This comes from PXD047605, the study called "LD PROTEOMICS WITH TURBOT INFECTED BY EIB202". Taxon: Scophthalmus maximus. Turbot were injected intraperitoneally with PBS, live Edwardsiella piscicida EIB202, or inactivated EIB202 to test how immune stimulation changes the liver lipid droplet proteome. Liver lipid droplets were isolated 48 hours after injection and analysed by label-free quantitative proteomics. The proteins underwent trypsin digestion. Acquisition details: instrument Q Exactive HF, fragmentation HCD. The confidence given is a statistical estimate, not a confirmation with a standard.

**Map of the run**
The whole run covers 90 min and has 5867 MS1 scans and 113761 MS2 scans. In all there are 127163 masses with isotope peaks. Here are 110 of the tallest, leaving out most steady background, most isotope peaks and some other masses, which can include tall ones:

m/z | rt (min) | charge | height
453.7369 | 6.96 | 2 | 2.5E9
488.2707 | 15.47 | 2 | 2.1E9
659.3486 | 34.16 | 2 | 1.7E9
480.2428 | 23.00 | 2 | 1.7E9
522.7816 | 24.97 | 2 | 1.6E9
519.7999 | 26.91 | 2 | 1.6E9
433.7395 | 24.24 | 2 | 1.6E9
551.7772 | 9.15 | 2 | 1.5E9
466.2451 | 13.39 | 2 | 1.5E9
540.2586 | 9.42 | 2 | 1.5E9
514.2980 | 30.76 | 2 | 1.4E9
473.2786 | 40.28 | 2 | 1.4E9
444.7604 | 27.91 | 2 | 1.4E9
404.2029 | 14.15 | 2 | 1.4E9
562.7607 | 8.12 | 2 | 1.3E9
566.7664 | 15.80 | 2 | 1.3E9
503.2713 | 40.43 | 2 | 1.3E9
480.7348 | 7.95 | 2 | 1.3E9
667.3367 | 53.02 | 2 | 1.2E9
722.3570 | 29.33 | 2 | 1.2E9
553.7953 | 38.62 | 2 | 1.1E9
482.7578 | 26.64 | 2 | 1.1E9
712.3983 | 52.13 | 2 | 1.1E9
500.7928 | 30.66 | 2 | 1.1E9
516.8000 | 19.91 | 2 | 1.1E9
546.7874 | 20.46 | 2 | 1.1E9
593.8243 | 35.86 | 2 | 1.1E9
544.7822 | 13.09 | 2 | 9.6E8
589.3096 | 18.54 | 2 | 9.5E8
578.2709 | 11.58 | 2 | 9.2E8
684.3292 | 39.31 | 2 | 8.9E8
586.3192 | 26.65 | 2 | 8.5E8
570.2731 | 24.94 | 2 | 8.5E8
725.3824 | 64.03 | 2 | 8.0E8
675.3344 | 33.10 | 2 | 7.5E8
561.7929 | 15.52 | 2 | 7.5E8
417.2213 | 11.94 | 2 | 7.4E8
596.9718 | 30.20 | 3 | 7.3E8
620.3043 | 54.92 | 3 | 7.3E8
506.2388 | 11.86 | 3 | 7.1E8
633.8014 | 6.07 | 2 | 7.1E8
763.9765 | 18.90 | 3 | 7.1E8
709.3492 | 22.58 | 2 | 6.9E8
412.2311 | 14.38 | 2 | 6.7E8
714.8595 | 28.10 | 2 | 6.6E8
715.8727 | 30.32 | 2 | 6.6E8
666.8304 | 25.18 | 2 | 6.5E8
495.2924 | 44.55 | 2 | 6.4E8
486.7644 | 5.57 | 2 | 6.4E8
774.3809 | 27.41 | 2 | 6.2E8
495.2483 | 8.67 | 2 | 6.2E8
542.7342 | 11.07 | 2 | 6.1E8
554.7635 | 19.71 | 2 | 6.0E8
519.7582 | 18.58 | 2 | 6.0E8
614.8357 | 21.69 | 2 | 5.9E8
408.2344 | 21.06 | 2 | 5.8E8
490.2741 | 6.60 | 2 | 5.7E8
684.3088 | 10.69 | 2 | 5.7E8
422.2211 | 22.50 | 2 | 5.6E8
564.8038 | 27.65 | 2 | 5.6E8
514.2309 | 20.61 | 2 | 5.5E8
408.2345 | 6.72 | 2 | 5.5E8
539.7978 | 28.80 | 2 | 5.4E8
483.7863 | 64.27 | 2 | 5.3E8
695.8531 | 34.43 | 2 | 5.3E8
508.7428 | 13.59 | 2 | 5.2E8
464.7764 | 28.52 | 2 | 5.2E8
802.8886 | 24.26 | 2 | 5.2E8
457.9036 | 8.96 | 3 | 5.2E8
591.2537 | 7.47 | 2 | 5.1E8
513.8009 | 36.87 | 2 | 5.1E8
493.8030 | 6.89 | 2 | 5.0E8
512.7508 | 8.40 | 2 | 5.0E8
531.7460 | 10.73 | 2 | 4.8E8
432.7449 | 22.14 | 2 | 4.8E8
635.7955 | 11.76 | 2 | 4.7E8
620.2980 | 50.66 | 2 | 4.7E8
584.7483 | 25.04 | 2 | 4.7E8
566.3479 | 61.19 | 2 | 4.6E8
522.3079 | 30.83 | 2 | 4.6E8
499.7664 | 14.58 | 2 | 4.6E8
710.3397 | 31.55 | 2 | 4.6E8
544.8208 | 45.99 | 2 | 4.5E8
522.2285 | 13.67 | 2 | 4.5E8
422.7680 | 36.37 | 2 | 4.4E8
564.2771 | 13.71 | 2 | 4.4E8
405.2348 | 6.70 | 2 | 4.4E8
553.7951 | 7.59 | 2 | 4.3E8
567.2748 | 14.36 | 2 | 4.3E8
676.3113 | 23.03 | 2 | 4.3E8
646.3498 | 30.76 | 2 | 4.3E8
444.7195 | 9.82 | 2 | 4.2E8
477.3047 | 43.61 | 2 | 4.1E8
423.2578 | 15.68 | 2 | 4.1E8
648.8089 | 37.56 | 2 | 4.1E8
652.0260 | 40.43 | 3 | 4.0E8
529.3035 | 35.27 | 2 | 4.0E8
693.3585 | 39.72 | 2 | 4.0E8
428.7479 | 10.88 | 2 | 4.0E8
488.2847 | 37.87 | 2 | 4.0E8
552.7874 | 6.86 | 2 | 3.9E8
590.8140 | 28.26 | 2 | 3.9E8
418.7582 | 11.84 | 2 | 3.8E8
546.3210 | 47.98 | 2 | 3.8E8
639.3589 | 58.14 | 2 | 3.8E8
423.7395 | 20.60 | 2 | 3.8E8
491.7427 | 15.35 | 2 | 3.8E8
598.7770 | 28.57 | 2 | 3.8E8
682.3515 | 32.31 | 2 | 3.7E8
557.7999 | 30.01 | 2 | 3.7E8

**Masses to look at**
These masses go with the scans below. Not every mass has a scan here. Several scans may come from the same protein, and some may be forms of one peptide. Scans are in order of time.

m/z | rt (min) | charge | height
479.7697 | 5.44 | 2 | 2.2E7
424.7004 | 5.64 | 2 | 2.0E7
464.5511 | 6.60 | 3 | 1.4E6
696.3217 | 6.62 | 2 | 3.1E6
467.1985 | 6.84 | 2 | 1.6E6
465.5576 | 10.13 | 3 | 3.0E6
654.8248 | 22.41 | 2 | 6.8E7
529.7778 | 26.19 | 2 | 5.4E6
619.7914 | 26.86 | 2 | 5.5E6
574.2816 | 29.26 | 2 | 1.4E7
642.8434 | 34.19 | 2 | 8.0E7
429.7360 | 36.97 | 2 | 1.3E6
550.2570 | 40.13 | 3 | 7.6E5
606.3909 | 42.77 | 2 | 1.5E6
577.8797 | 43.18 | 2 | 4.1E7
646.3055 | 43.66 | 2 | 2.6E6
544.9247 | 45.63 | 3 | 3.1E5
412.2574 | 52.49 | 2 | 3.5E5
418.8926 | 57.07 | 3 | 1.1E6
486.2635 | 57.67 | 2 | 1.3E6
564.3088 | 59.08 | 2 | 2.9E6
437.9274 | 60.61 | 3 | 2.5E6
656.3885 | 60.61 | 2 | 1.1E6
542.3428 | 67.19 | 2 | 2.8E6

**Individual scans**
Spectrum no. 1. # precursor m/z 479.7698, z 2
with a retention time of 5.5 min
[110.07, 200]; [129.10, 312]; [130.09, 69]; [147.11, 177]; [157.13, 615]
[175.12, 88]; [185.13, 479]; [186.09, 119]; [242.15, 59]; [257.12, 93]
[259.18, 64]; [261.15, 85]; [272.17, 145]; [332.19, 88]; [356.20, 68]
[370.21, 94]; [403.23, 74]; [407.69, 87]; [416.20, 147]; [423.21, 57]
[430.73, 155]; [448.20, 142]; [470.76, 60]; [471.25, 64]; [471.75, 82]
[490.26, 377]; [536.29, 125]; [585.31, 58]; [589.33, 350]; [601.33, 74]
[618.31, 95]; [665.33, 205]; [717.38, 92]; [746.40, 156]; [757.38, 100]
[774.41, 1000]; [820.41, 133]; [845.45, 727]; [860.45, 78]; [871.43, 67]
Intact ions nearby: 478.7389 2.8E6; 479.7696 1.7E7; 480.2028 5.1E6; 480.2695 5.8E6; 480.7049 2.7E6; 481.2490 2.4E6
Identified fragments: 147.11 (y1 +K); 261.15 (y2 +N); 332.19 (y3 +A); 403.23 (y4 +A); 490.26 (y5 +S); 589.33 (y6 +V); 717.38 (y7 +Q); 774.41 (y8 +G); 845.45 (y9 +A); 185.13 (b2 +IA); 242.15 (b3 +G); 370.21 (b4 +Q); 129.10 (y1-H2O); 130.09 (y1-NH3); 757.38 (y8-NH3); 157.13 (a2); 470.76 (prec-H2O(2+)); 471.25 (prec-NH3(2+)); 186.09 (int. GQ); 257.12 (int. AGQ); 356.20 (int. AGQV)
Possible peptides: {"IAGQVSAANK": 0.85, "IAGQVASANK": 0.15}
Protein: Small ribosomal subunit protein eS19 (SMAX5B_011694, A0A2U9AXE1)

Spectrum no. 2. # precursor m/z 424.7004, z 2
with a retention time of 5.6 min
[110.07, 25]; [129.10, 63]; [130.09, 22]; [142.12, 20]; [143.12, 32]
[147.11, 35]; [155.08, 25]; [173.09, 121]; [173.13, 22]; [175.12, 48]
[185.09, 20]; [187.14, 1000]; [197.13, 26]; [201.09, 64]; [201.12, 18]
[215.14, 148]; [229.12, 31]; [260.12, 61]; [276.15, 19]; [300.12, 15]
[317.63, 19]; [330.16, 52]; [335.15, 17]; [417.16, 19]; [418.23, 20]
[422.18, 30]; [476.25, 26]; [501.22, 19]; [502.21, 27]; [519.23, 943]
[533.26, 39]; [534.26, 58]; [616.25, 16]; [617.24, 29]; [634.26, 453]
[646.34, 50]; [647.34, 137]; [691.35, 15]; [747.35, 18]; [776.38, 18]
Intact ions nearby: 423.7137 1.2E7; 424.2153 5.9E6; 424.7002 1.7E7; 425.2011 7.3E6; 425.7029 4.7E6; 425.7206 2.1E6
Identified fragments: 175.12 (y1 +R); 335.15 (y2 +C[Carbamidomethyl]); 422.18 (y3 +S); 519.23 (y4 +P); 260.12 (y4(2+)); 634.26 (y5 +D); 317.63 (y5(2+)); 747.35 (y6 +I); 215.14 (b2 +TI); 330.16 (b3 +D); 501.22 (y4-H2O); 502.21 (y4-NH3); 616.25 (y5-H2O); 197.13 (b2-H2O); 187.14 (a2); 185.09 (int. PS); 201.12 (int. ID-CO); 229.12 (int. ID); 300.12 (int. DPS)
Possible peptides: {"TIDPSC[Carbamidomethyl]R": 0.99}
Protein: Putative organic solute transporter subunit alpha-like (SMAX5B_002052, A0A2U9CVN2)

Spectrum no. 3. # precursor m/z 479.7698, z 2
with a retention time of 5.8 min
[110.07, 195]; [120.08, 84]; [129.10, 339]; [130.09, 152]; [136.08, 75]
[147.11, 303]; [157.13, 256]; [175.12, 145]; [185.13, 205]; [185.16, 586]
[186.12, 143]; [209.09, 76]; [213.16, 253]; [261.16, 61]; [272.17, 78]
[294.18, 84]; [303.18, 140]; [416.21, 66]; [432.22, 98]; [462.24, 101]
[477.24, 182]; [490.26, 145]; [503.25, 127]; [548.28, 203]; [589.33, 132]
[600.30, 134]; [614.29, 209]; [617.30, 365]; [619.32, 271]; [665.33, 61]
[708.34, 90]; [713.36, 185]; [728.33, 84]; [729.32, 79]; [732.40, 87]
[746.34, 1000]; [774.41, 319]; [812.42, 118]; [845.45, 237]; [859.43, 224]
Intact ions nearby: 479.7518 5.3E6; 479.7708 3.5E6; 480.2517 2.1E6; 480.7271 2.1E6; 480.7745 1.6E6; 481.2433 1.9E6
Identified fragments: 147.11 (y1 +K); 261.16 (y2 +N); 490.26 (y5 +ASA); 589.33 (y6 +V); 774.41 (y8 +GQ); 845.45 (y9 +A); 185.13 (b2 +IA); 812.42 (b9); 129.10 (y1-H2O); 130.09 (y1-NH3); 157.13 (a2)
Possible peptides: {"IAGQVASANK": 0.55, "IAGQVSAANK": 0.35}

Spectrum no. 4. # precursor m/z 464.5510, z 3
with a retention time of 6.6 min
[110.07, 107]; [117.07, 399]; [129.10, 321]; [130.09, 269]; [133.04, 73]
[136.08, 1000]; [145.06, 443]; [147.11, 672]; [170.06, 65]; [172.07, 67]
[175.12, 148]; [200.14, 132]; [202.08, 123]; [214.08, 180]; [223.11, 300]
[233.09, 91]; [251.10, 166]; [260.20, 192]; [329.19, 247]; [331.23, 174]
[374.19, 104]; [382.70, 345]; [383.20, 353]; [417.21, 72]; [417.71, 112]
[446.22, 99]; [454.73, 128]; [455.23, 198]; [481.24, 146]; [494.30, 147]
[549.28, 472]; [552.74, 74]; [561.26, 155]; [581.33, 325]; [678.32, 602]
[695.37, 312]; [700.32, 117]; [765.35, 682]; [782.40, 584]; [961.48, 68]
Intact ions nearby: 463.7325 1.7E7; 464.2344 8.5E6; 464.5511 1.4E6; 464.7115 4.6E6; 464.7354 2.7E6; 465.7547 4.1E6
Identified fragments: 147.11 (y1 +K); 961.48 (y9); 481.24 (y9(2+)); 561.26 (y10(2+) +C[Carbamidomethyl]); 172.07 (b2 +NG); 129.10 (y1-H2O); 130.09 (y1-NH3); 552.74 (y10-NH3(2+)); 110.07 (immonium H); 133.04 (immonium C(cam)); 136.08 (immonium Y)
Possible peptides: {"NGVC[Carbamidomethyl]PSHYSVGSK": 0.90}
Protein: Small ribosomal subunit protein eS19 (SMAX5B_011694, A0A2U9AXE1)
Probably co-isolated: GSSNSYAIK [z=2] - 145.06 (b2); 260.20 (y2); 331.23 (y3); 494.30 (y4); 581.33 (y5); 695.37 (y6); 782.40 (y7)

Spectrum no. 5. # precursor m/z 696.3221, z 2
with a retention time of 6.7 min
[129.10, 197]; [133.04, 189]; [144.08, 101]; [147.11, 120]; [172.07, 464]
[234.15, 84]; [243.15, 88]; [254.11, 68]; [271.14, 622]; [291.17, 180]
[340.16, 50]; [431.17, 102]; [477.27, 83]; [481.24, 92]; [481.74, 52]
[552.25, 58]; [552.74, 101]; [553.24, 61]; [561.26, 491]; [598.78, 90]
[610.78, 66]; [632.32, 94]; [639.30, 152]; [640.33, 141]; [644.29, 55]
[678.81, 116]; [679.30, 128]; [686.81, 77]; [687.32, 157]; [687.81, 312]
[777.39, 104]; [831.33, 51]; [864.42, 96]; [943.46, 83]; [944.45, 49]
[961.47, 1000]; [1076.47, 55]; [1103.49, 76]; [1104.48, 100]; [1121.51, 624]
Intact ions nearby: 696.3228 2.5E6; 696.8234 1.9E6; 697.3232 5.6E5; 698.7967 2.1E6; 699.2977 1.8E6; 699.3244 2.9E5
The same neutral mass as scan 4, at another charge and at about the same time. The peaks in common include scan 4's b2, y1, y9, y9(2+) and y10(2+).
Identified fragments: 147.11 (y1 +K); 234.15 (y2 +S); 291.17 (y3 +G); 477.27 (y5 +SV); 640.33 (y6 +Y); 777.39 (y7 +H); 864.42 (y8 +S); 961.47 (y9 +P); 481.24 (y9(2+)); 1121.51 (y10 +C[Carbamidomethyl]); 561.26 (y10(2+)); 610.78 (y11(2+) +V); 639.30 (y12(2+) +G); 172.07 (b2 +NG); 271.14 (b3 +V); 431.17 (b4 +C[Carbamidomethyl]); 129.10 (y1-H2O); 943.46 (y9-H2O); 944.45 (y9-NH3); 1103.49 (y10-H2O); 1104.48 (y10-NH3); 552.25 (y10-H2O(2+)); 552.74 (y10-NH3(2+)); 254.11 (b3-NH3); 144.08 (a2); 243.15 (a3); 687.32 (prec-H2O(2+)); 687.81 (prec-NH3(2+)); 133.04 (immonium C(cam))
Possible peptides: {"NGVC[Carbamidomethyl]PSHYSVGSK": 0.99}
Protein: Small ribosomal subunit protein eS19 (SMAX5B_011694, A0A2U9AXE1)

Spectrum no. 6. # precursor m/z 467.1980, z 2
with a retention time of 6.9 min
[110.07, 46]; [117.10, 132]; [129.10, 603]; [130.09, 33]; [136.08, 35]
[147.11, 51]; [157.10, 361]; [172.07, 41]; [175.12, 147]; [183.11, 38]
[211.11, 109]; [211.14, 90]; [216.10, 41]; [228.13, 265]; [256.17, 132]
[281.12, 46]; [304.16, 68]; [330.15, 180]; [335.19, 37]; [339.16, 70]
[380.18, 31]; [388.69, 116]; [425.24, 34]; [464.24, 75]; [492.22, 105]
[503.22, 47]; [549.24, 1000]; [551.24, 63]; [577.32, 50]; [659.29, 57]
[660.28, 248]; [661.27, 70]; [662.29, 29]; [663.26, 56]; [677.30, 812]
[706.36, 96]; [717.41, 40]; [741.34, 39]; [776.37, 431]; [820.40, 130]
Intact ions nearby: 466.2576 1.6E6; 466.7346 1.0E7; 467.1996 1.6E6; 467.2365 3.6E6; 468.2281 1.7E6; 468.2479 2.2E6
Relative to scan 5, the neutral mass is about 458.25 Da lighter. Shared peaks include that scan's b2. Moved by the same mass: that scan's y9 to 503.22 (y4 here), y10 to 663.26 (y5 here).
Identified fragments: 503.22 (y4); 663.26 (y5 +C[Carbamidomethyl]); 172.07 (b2 +NG); 110.07 (immonium H); 136.08 (immonium Y)
Possible peptides: {"NGVC[Carbamidomethyl]PSHY": 0.60}
Protein: Small ribosomal subunit protein eS19 (SMAX5B_011694, A0A2U9AXE1), if the peptide is right

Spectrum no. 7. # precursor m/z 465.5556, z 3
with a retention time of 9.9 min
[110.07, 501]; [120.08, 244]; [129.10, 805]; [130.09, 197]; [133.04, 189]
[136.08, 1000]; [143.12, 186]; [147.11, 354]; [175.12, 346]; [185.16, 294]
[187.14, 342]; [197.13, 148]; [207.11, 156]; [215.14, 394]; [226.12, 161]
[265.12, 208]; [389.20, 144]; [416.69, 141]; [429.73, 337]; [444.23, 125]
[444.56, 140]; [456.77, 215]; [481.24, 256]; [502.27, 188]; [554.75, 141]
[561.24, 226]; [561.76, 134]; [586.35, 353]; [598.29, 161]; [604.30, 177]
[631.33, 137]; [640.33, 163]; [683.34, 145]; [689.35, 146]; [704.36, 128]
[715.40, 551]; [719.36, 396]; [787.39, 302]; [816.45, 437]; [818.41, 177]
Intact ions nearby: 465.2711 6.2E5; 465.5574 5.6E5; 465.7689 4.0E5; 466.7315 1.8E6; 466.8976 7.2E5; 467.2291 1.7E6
Identified fragments: 147.11 (y1 +K); 640.33 (y6); 389.20 (y7(2+) +H); 481.24 (y9(2+) +PS); 129.10 (y1-H2O); 130.09 (y1-NH3); 110.07 (immonium H); 133.04 (immonium C(cam)); 136.08 (immonium Y)
Possible peptides: {"NGVC[Carbamidomethyl]PSHYSVGSK with an M+3 precursor": 0.75}
Protein: Small ribosomal subunit protein eS19 (SMAX5B_011694, A0A2U9AXE1), if the peptide is right

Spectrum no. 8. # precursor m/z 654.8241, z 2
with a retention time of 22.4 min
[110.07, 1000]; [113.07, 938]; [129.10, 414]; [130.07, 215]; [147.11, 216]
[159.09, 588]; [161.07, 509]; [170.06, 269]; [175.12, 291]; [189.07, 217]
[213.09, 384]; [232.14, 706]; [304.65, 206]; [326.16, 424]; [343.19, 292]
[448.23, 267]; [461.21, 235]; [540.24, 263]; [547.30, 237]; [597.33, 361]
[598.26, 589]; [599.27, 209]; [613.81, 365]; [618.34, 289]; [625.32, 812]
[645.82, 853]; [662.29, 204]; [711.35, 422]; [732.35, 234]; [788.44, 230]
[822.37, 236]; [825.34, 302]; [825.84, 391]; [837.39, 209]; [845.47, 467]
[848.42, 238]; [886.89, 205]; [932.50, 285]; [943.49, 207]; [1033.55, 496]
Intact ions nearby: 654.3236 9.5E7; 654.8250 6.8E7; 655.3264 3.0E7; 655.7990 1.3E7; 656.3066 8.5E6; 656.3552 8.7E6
Identified fragments: 175.12 (y1 +R); 448.23 (y4 +AMA); 547.30 (y5 +V); 618.34 (y6 +A); 788.44 (y8 +GL); 845.47 (y9 +G); 932.50 (y10 +S); 1033.55 (y11 +T); 645.82 (prec-H2O(2+))
Possible peptides: {"QM[Oxidation]TSGGLAVAMAR": 0.99}
Protein: C1q domain-containing protein (LOC118308792, A0A8D3C0D7)

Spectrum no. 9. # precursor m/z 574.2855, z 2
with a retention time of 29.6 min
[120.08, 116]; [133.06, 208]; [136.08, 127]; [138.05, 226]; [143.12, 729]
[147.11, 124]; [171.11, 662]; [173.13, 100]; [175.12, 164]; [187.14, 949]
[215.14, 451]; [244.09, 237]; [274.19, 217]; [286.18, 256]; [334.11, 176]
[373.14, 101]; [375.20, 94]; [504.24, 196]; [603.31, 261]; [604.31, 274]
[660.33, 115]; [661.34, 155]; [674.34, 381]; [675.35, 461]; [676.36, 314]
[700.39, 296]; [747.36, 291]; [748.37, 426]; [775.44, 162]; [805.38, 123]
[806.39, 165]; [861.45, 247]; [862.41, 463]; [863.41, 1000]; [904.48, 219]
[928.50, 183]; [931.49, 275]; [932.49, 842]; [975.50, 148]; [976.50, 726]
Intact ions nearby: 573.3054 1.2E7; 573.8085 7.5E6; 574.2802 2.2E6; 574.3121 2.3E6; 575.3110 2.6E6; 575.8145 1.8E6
Identified fragments: 147.11 (y1 +K); 676.36 (y5); 775.44 (y6 +V); 904.48 (y7 +E); 244.09 (b2 +DQ); 373.14 (b3 +E)
Possible peptides: {"DQEVWLETK": 0.90}
Protein: C1q domain-containing protein (LOC118308792, A0A8D3C0D7)
Probably co-isolated: AVLGMAVEAER [z=2] - 171.11 (b2); 175.12 (y1); 375.20 (y3); 504.24 (y4); 603.31 (y5); 674.34 (y6); 862.41 (y8); 975.50 (y9)

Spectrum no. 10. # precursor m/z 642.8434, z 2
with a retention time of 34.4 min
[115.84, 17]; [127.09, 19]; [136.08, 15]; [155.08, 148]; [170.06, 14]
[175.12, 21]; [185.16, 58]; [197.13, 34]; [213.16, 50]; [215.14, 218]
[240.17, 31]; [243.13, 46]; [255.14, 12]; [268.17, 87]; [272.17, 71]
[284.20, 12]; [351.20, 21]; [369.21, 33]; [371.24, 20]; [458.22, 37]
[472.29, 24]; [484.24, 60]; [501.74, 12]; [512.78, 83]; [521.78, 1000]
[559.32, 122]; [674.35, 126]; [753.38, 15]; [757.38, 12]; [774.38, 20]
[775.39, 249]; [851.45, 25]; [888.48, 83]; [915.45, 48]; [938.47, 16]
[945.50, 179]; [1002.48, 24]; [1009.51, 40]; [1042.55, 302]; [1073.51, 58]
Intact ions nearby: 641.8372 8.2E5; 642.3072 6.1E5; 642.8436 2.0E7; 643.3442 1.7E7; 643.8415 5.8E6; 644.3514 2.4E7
Identified fragments: 175.12 (y1 +R); 272.17 (y2 +P); 371.24 (y3 +V); 472.29 (y4 +T); 559.32 (y5 +S); 674.35 (y6 +D); 775.39 (y7 +T); 888.48 (y8 +L); 945.50 (y9 +G); 1042.55 (y10 +P); 521.78 (y10(2+)); 243.13 (b2 +EI); 255.14 (y2-NH3); 757.38 (y7-H2O); 512.78 (y10-H2O(2+)); 215.14 (a2); 127.09 (int. PG-CO); 155.08 (int. PG); 197.13 (int. VP); 268.17 (int. IPG); 369.21 (int. PGLT); 484.24 (int. PGLTD)
Possible peptides: {"EIPGLTDSTVPR": 0.99}
Protein: 40S ribosomal protein S6 (F2P81_010244, A0A6A4SZX8)

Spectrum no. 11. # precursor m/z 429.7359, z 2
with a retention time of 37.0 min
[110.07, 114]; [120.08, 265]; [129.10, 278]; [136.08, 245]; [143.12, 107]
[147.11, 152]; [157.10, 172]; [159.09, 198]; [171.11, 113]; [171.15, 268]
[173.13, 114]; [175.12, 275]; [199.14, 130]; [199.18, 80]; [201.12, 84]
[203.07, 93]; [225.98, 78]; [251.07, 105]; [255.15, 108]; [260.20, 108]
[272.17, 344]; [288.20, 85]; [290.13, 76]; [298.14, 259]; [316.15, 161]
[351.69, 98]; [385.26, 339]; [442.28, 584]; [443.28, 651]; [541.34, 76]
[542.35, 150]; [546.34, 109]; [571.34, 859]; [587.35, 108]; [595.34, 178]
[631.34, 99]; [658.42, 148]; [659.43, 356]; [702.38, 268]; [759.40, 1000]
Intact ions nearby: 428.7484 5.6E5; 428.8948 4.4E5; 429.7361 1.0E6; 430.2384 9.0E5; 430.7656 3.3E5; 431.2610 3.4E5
Identified fragments: 175.12 (y1 +R); 272.17 (y2 +P); 385.26 (y3 +I); 571.34 (y4 +W); 702.38 (y5 +M); 351.69 (y5(2+)); 759.40 (y6 +G); 157.10 (b2 +VG); 255.15 (y2-NH3); 129.10 (a2); 159.09 (immonium W)
Possible peptides: {"VGMWIPR": 0.99}
Protein: Putative organic solute transporter subunit alpha-like (SMAX5B_002052, A0A2U9CVN2)

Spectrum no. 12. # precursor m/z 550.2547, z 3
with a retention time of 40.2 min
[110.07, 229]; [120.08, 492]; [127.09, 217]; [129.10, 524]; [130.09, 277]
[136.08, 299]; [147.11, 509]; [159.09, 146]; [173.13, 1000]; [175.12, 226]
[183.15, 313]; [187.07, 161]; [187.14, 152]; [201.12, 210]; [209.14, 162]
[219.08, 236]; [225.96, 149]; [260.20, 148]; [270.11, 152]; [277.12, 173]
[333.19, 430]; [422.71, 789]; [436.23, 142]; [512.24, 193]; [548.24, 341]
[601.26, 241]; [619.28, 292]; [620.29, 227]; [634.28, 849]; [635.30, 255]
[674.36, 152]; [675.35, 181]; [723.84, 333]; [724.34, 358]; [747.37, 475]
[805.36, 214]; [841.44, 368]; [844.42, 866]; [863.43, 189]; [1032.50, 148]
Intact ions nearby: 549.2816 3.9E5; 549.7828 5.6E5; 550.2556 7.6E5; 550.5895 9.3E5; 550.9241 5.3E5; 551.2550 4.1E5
Identified fragments: 147.11 (y1 +K); 333.19 (y2 +W); 634.28 (y5 +GDE); 747.37 (y6 +L); 844.42 (y7 +P); 422.71 (y7(2+)); 219.08 (b2 +M[Oxidation]A); 548.24 (b5 +TEV); 619.28 (b6 +A); 129.10 (y1-H2O); 130.09 (y1-NH3); 601.26 (b6-H2O); 187.07 (int. AD); 512.24 (int. PLGDE); 159.09 (immonium W)
Possible peptides: {"M[Oxidation]ATEVAADPLGDEWK": 0.99}
Protein: 40S ribosomal protein S6 (F2P81_010244, A0A6A4SZX8)

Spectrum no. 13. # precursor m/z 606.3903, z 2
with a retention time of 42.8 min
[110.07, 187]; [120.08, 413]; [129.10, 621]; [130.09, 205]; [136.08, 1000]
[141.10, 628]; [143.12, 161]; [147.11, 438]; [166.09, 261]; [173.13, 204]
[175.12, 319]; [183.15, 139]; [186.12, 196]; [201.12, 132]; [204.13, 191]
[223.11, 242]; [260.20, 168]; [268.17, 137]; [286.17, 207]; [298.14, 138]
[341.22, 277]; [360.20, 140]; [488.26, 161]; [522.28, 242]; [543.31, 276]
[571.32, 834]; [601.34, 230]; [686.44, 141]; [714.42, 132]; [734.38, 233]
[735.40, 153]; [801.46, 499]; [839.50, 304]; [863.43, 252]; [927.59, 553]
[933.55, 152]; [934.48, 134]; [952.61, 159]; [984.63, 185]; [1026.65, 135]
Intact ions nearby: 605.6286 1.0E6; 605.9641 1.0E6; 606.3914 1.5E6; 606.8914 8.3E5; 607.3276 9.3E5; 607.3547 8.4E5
Identified fragments: 147.11 (y1 +K); 260.20 (y2 +L); 686.44 (y6); 927.59 (y8 +LQ); 1026.65 (y9 +V); 186.12 (b1 +[Carbamidomethyl]-K); 839.50 (b7); 129.10 (y1-H2O); 130.09 (y1-NH3); 268.17 (b2-NH3); 341.22 (int. VLQ)
Possible peptides: {"[Carbamidomethyl]-KVLQALELLK": 0.50, "K[Carbamidomethyl]VLQALELLK": 0.35}
Protein: Small ribosomal subunit protein eS19 (SMAX5B_011694, A0A2U9AXE1)

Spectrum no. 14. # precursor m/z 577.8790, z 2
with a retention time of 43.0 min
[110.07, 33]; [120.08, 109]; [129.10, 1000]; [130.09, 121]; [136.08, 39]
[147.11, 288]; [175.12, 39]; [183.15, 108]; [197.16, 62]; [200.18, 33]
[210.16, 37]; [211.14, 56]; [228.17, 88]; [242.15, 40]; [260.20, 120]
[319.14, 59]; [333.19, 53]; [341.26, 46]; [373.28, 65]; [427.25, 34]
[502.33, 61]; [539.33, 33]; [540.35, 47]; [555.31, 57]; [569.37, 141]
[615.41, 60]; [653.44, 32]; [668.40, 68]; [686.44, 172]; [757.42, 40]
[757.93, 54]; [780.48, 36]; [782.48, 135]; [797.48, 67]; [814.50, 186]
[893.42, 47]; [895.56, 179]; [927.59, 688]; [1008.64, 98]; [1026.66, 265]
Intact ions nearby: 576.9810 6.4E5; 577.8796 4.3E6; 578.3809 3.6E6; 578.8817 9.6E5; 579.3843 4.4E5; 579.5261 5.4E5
Identified fragments: 147.11 (y1 +K); 260.20 (y2 +L); 373.28 (y3 +L); 502.33 (y4 +E); 615.41 (y5 +L); 686.44 (y6 +A); 814.50 (y7 +Q); 927.59 (y8 +L); 1026.66 (y9 +V); 228.17 (b2 +KV); 341.26 (b3 +L); 540.35 (b5 +QA); 782.48 (b7 +LE); 895.56 (b8 +L); 1008.64 (b9 +L); 129.10 (y1-H2O); 130.09 (y1-NH3); 797.48 (y7-NH3); 210.16 (b2-H2O); 211.14 (b2-NH3); 200.18 (a2); 569.37 (prec-NH3(2+)); 242.15 (int. LQ); 427.25 (int. ALEL)
Possible peptides: {"KVLQALELLK": 0.99}
Protein: Small ribosomal subunit protein eS19 (SMAX5B_011694, A0A2U9AXE1)

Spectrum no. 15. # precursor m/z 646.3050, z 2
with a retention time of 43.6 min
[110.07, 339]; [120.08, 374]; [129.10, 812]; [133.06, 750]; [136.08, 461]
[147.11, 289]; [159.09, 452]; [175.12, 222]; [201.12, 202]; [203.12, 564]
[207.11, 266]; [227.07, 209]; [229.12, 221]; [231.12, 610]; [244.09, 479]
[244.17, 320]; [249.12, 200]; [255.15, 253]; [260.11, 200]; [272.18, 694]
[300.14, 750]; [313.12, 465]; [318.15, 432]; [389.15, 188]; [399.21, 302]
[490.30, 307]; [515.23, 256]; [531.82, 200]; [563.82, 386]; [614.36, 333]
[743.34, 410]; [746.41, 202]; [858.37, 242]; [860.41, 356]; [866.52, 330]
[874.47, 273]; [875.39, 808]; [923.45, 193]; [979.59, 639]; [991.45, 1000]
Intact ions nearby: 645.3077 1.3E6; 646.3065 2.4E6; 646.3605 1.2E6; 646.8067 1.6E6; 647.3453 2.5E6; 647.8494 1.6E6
Identified fragments: 133.06 (y1 +N); 875.39 (y8); 231.12 (b2 +MV); 318.15 (b3 +S); 244.09 (y2-H2O); 858.37 (y8-NH3); 300.14 (b3-H2O); 399.21 (b4-H2O); 203.12 (a2); 389.15 (int. C[Carbamidomethyl]VE); 515.23 (int. PGSIC[Carbamidomethyl])
Possible peptides: {"MVSVPGSIC[Carbamidomethyl]VEN": 0.90}
Protein: Putative organic solute transporter subunit alpha-like (SMAX5B_002052, A0A2U9CVN2)

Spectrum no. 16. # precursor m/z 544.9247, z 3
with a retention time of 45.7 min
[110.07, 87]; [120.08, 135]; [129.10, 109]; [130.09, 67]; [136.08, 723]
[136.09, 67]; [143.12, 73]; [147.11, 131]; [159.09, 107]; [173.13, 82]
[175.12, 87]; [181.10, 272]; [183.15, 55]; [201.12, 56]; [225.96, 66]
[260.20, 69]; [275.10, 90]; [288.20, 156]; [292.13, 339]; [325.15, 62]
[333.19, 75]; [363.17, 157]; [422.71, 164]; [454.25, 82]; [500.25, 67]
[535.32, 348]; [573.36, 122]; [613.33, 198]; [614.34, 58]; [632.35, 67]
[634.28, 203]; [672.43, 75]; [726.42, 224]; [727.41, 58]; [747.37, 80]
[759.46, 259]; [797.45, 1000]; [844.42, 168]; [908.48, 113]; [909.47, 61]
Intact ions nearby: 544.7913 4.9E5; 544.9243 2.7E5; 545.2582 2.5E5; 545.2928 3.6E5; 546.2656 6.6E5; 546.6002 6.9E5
Compared with scan 12, the neutral mass is about 15.99 Da lighter. The peaks in common include scan 12's y1, y2, y5, y6, y7 and y7(2+).
Identified fragments: 147.11 (y1 +K); 333.19 (y2 +W); 634.28 (y5 +GDE); 747.37 (y6 +L); 844.42 (y7 +P); 422.71 (y7(2+)); 129.10 (y1-H2O); 130.09 (y1-NH3); 159.09 (immonium W)
Possible peptides: {"MATEVAADPLGDEWK": 0.90}
Protein: 40S ribosomal protein S6 (F2P81_010244, A0A6A4SZX8)

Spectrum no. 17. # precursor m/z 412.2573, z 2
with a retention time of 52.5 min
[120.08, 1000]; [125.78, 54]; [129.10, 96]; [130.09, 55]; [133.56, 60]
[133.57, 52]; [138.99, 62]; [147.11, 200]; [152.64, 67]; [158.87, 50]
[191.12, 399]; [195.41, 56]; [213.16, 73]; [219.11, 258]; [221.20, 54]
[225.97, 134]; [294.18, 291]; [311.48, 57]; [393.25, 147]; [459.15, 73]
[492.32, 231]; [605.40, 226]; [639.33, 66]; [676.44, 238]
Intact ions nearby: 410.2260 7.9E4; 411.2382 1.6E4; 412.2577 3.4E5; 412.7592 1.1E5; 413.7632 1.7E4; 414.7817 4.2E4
Identified fragments: 147.11 (y1 +K); 294.18 (y2 +F); 393.25 (y3 +V); 492.32 (y4 +V); 605.40 (y5 +I); 676.44 (y6 +A); 219.11 (b2 +FA); 129.10 (y1-H2O); 130.09 (y1-NH3); 191.12 (a2); 213.16 (int. IV); 120.08 (immonium F)
Possible peptides: {"FAIVVFK": 0.99}
Protein: Putative organic solute transporter subunit alpha-like (SMAX5B_002052, A0A2U9CVN2)

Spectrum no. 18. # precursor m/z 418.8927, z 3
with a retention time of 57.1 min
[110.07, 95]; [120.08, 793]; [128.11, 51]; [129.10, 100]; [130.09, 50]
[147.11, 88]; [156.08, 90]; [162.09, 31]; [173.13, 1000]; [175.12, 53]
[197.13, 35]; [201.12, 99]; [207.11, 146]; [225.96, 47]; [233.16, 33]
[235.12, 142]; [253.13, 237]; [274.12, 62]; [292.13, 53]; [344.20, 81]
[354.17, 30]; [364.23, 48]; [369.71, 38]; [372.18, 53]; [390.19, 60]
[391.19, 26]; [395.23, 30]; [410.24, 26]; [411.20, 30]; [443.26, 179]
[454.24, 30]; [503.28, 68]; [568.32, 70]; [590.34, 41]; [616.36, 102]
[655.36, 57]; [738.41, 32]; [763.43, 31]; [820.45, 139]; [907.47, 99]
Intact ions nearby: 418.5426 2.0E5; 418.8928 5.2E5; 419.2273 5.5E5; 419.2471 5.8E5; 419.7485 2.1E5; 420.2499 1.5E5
Identified fragments: 156.08 (y1 +H); 253.13 (y2 +P); 390.19 (y3 +H); 503.28 (y4 +L); 616.36 (y5 +L); 763.43 (y6 +F); 820.45 (y7 +G); 907.47 (y8 +S); 454.24 (y8(2+)); 201.12 (b2 +SI); 235.12 (y2-H2O); 372.18 (y3-H2O); 173.13 (a2); 274.12 (int. FSG-H2O); 292.13 (int. FSG); 364.23 (int. LLH); 110.07 (immonium H); 120.08 (immonium F)
Possible peptides: {"SIFSGFLLHPH": 0.99}
Protein: C1q domain-containing protein (LOC118308792, A0A8D3C0D7)

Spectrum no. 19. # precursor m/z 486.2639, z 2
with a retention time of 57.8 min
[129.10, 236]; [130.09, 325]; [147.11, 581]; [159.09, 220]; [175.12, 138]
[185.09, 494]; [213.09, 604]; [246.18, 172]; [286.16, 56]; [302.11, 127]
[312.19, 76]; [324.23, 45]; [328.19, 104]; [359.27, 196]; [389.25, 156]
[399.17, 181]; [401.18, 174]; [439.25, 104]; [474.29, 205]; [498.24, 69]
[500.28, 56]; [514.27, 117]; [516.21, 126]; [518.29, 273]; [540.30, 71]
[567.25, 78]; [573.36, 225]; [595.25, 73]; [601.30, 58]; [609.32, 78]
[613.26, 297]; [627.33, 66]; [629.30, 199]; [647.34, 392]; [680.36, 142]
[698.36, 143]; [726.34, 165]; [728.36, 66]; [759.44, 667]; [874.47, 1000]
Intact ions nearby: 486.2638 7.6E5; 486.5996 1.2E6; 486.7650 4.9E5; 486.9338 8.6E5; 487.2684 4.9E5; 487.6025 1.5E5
Identified fragments: 147.11 (y1 +K); 246.18 (y2 +V); 359.27 (y3 +L); 474.29 (y4 +D); 573.36 (y5 +V); 759.44 (y6 +W); 874.47 (y7 +D); 213.09 (b2 +PD); 399.17 (b3 +W); 613.26 (b5 +VD); 726.34 (b6 +L); 129.10 (y1-H2O); 130.09 (y1-NH3); 595.25 (b5-H2O); 185.09 (a2); 286.16 (int. WV); 302.11 (int. DW); 328.19 (int. VDL); 401.18 (int. DWV); 514.27 (int. WVDL); 516.21 (int. DWVD); 159.09 (immonium W)
Possible peptides: {"PDWVDLVK": 0.99}
Protein: Small ribosomal subunit protein eS19 (SMAX5B_011694, A0A2U9AXE1)

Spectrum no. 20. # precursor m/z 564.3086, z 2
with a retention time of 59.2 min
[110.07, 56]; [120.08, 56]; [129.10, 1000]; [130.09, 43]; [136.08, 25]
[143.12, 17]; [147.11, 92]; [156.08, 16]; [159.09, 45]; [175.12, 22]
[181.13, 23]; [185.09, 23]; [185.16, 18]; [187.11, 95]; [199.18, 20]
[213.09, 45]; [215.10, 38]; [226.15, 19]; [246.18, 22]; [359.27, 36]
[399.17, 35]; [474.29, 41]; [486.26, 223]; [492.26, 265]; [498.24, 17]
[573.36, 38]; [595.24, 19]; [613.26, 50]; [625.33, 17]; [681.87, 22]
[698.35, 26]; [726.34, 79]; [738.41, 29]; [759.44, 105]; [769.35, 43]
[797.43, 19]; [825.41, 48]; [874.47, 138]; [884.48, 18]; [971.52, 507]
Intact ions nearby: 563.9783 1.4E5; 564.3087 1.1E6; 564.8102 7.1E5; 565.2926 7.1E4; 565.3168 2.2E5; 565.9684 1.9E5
Relative to scan 19, this peptide measures about 156.09 Da heavier. Shared peaks include that scan's y1, y2, y3, y4, y5, y6 and y7. Moved by the same mass: scan 19's b5 to 769.35 (b6 here).
Identified fragments: 147.11 (y1 +K); 246.18 (y2 +V); 359.27 (y3 +L); 474.29 (y4 +D); 573.36 (y5 +V); 759.44 (y6 +W); 874.47 (y7 +D); 971.52 (y8 +P); 486.26 (y8(2+)); 769.35 (b6); 130.09 (y1-NH3); 129.10 (a1); 226.15 (a2); 185.09 (int. PD-CO); 187.11 (int. VD-CO); 213.09 (int. PD); 215.10 (int. VD); 399.17 (int. PDW); 498.24 (int. PDWV); 726.34 (int. PDWVDL); 159.09 (immonium W)
Possible peptides: {"[Carbamidomethyl]-VPDWVDLVK": 0.85}
Protein: Small ribosomal subunit protein eS19 (SMAX5B_011694, A0A2U9AXE1)

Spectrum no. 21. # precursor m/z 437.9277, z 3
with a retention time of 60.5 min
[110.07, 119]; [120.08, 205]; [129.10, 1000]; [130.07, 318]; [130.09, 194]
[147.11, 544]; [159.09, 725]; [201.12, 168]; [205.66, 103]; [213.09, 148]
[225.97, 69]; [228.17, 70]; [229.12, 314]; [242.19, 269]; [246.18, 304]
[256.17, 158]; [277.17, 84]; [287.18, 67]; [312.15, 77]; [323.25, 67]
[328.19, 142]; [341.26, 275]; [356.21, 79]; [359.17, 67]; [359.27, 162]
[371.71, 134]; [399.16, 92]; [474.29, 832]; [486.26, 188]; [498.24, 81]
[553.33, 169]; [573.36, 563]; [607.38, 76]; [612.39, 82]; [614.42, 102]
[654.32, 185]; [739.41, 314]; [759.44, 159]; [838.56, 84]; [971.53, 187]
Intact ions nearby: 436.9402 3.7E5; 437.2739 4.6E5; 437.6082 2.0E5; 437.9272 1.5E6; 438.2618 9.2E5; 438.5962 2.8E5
Against scan 20, this peptide measures about 184.16 Da heavier. Shared peaks include scan 20's y1, y2, y3, y4, y5, y6, y8 and y8(2+).
Identified fragments: 147.11 (y1 +K); 246.18 (y2 +V); 359.27 (y3 +L); 474.29 (y4 +D); 573.36 (y5 +V); 287.18 (y5(2+)); 759.44 (y6 +W); 971.53 (y8 +PD); 486.26 (y8(2+)); 242.19 (b2 +LK); 341.26 (b3 +V); 553.33 (b5 +PD); 277.17 (b5(2+)); 739.41 (b6 +W); 129.10 (y1-H2O); 130.09 (y1-NH3); 228.17 (y2-H2O); 371.71 (y6-NH3(2+)); 323.25 (b3-H2O); 201.12 (int. DL-CO); 213.09 (int. PD); 229.12 (int. DL); 328.19 (int. VDL); 399.16 (int. PDW); 498.24 (int. VPDW); 159.09 (immonium W)
Possible peptides: {"LKVPDWVDLVK": 0.99}
Protein: Small ribosomal subunit protein eS19 (SMAX5B_011694, A0A2U9AXE1)

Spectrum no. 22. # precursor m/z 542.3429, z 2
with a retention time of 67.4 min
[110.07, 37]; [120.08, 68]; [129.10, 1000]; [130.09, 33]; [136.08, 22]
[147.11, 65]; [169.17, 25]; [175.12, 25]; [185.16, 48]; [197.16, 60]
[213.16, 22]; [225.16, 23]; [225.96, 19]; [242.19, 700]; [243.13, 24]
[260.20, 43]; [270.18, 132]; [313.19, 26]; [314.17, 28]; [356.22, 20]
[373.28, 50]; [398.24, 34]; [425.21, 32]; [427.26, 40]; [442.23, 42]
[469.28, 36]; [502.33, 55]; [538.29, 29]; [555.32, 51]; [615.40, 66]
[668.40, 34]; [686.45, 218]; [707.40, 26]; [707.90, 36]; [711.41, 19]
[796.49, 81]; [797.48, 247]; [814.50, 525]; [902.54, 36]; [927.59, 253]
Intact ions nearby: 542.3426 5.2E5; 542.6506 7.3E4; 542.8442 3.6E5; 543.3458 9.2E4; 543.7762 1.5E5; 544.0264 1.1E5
Against scan 14, this peptide measures about 71.07 Da lighter. Shared peaks include that scan's y1, y2, y3, y4, y5, y6, y7 and y8. Shifted by that mass: that scan's b3 to 270.18 (b2 here), b5 to 469.28 (b4 here).
Identified fragments: 147.11 (y1 +K); 260.20 (y2 +L); 373.28 (y3 +L); 502.33 (y4 +E); 615.40 (y5 +L); 686.45 (y6 +A); 814.50 (y7 +Q); 927.59 (y8 +L); 270.18 (b2 +[Carbamidomethyl]-VL); 398.24 (b3 +Q); 469.28 (b4 +A); 130.09 (y1-NH3); 796.49 (y7-H2O); 797.48 (y7-NH3); 129.10 (a1); 242.19 (a2); 243.13 (int. LE); 313.19 (int. LQA); 314.17 (int. ALE); 356.22 (int. LEL); 427.26 (int. ALEL); 442.23 (int. QALE)
Possible peptides: {"[Carbamidomethyl]-VLQALELLK": 0.75}
Protein: Small ribosomal subunit protein eS19 (SMAX5B_011694, A0A2U9AXE1), if the peptide is right

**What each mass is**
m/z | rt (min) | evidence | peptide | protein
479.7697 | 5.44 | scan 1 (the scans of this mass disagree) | IAGQVSAANK | Small ribosomal subunit protein eS19 (A0A2U9AXE1)
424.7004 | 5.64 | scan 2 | TIDPSC[Carbamidomethyl]R | Putative organic solute transporter subunit alpha-like (A0A2U9CVN2)
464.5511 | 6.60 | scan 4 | NGVC[Carbamidomethyl]PSHYSVGSK | Small ribosomal subunit protein eS19 (A0A2U9AXE1)
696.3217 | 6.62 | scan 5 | NGVC[Carbamidomethyl]PSHYSVGSK | Small ribosomal subunit protein eS19 (A0A2U9AXE1)
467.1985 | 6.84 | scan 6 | NGVC[Carbamidomethyl]PSHY (uncertain) | Small ribosomal subunit protein eS19 (A0A2U9AXE1), if the peptide is right
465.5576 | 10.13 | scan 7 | NGVC[Carbamidomethyl]PSHYSVGSK with an M+3 precursor (uncertain) | Small ribosomal subunit protein eS19 (A0A2U9AXE1), if the peptide is right
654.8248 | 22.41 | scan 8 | QM[Oxidation]TSGGLAVAMAR | C1q domain-containing protein (A0A8D3C0D7)
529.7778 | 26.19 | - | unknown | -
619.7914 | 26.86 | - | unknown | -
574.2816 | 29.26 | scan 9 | DQEVWLETK | C1q domain-containing protein (A0A8D3C0D7)
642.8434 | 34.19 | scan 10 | EIPGLTDSTVPR | 40S ribosomal protein S6 (A0A6A4SZX8)
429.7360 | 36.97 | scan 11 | VGMWIPR | Putative organic solute transporter subunit alpha-like (A0A2U9CVN2)
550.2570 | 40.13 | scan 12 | M[Oxidation]ATEVAADPLGDEWK | 40S ribosomal protein S6 (A0A6A4SZX8)
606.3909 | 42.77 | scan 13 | [Carbamidomethyl]-KVLQALELLK (site uncertain) | Small ribosomal subunit protein eS19 (A0A2U9AXE1)
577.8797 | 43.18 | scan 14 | KVLQALELLK | Small ribosomal subunit protein eS19 (A0A2U9AXE1)
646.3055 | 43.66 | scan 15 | MVSVPGSIC[Carbamidomethyl]VEN | Putative organic solute transporter subunit alpha-like (A0A2U9CVN2)
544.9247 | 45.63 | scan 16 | MATEVAADPLGDEWK | 40S ribosomal protein S6 (A0A6A4SZX8)
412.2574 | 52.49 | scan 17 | FAIVVFK | Putative organic solute transporter subunit alpha-like (A0A2U9CVN2)
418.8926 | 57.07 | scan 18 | SIFSGFLLHPH | C1q domain-containing protein (A0A8D3C0D7)
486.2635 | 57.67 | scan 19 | PDWVDLVK | Small ribosomal subunit protein eS19 (A0A2U9AXE1)
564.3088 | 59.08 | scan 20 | [Carbamidomethyl]-VPDWVDLVK | Small ribosomal subunit protein eS19 (A0A2U9AXE1)
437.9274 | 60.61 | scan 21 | LKVPDWVDLVK | Small ribosomal subunit protein eS19 (A0A2U9AXE1)
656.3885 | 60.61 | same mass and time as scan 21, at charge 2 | LKVPDWVDLVK | Small ribosomal subunit protein eS19 (A0A2U9AXE1)
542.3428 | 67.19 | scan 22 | [Carbamidomethyl]-VLQALELLK (uncertain) | Small ribosomal subunit protein eS19 (A0A2U9AXE1), if the peptide is right

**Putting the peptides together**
- Scans 1, 4, 5, 13, 14, 19, 20 and 21: 6 peptides of Small ribosomal subunit protein eS19 (SMAX5B_011694, A0A2U9AXE1). These scans cover residues 80-90, 137-149, 154-163 and 186-195 of its 198 residues. Scans 6, 7 and 22 may belong here too.
- Scans 2, 11, 15 and 17: 4 peptides of Putative organic solute transporter subunit alpha-like (SMAX5B_002052, A0A2U9CVN2). These scans cover residues 8-14, 84-90, 103-109 and 317-328 of its 328 residues.
- Scans 8, 9 and 18: 3 peptides of C1q domain-containing protein (LOC118308792, A0A8D3C0D7). These scans cover residues 199-220 and 233-243 of its 243 residues.
- Scans 10, 12 and 16: 2 peptides of 40S ribosomal protein S6 (F2P81_010244, A0A6A4SZX8). These scans cover residues 52-66 and 140-151 of its 269 residues.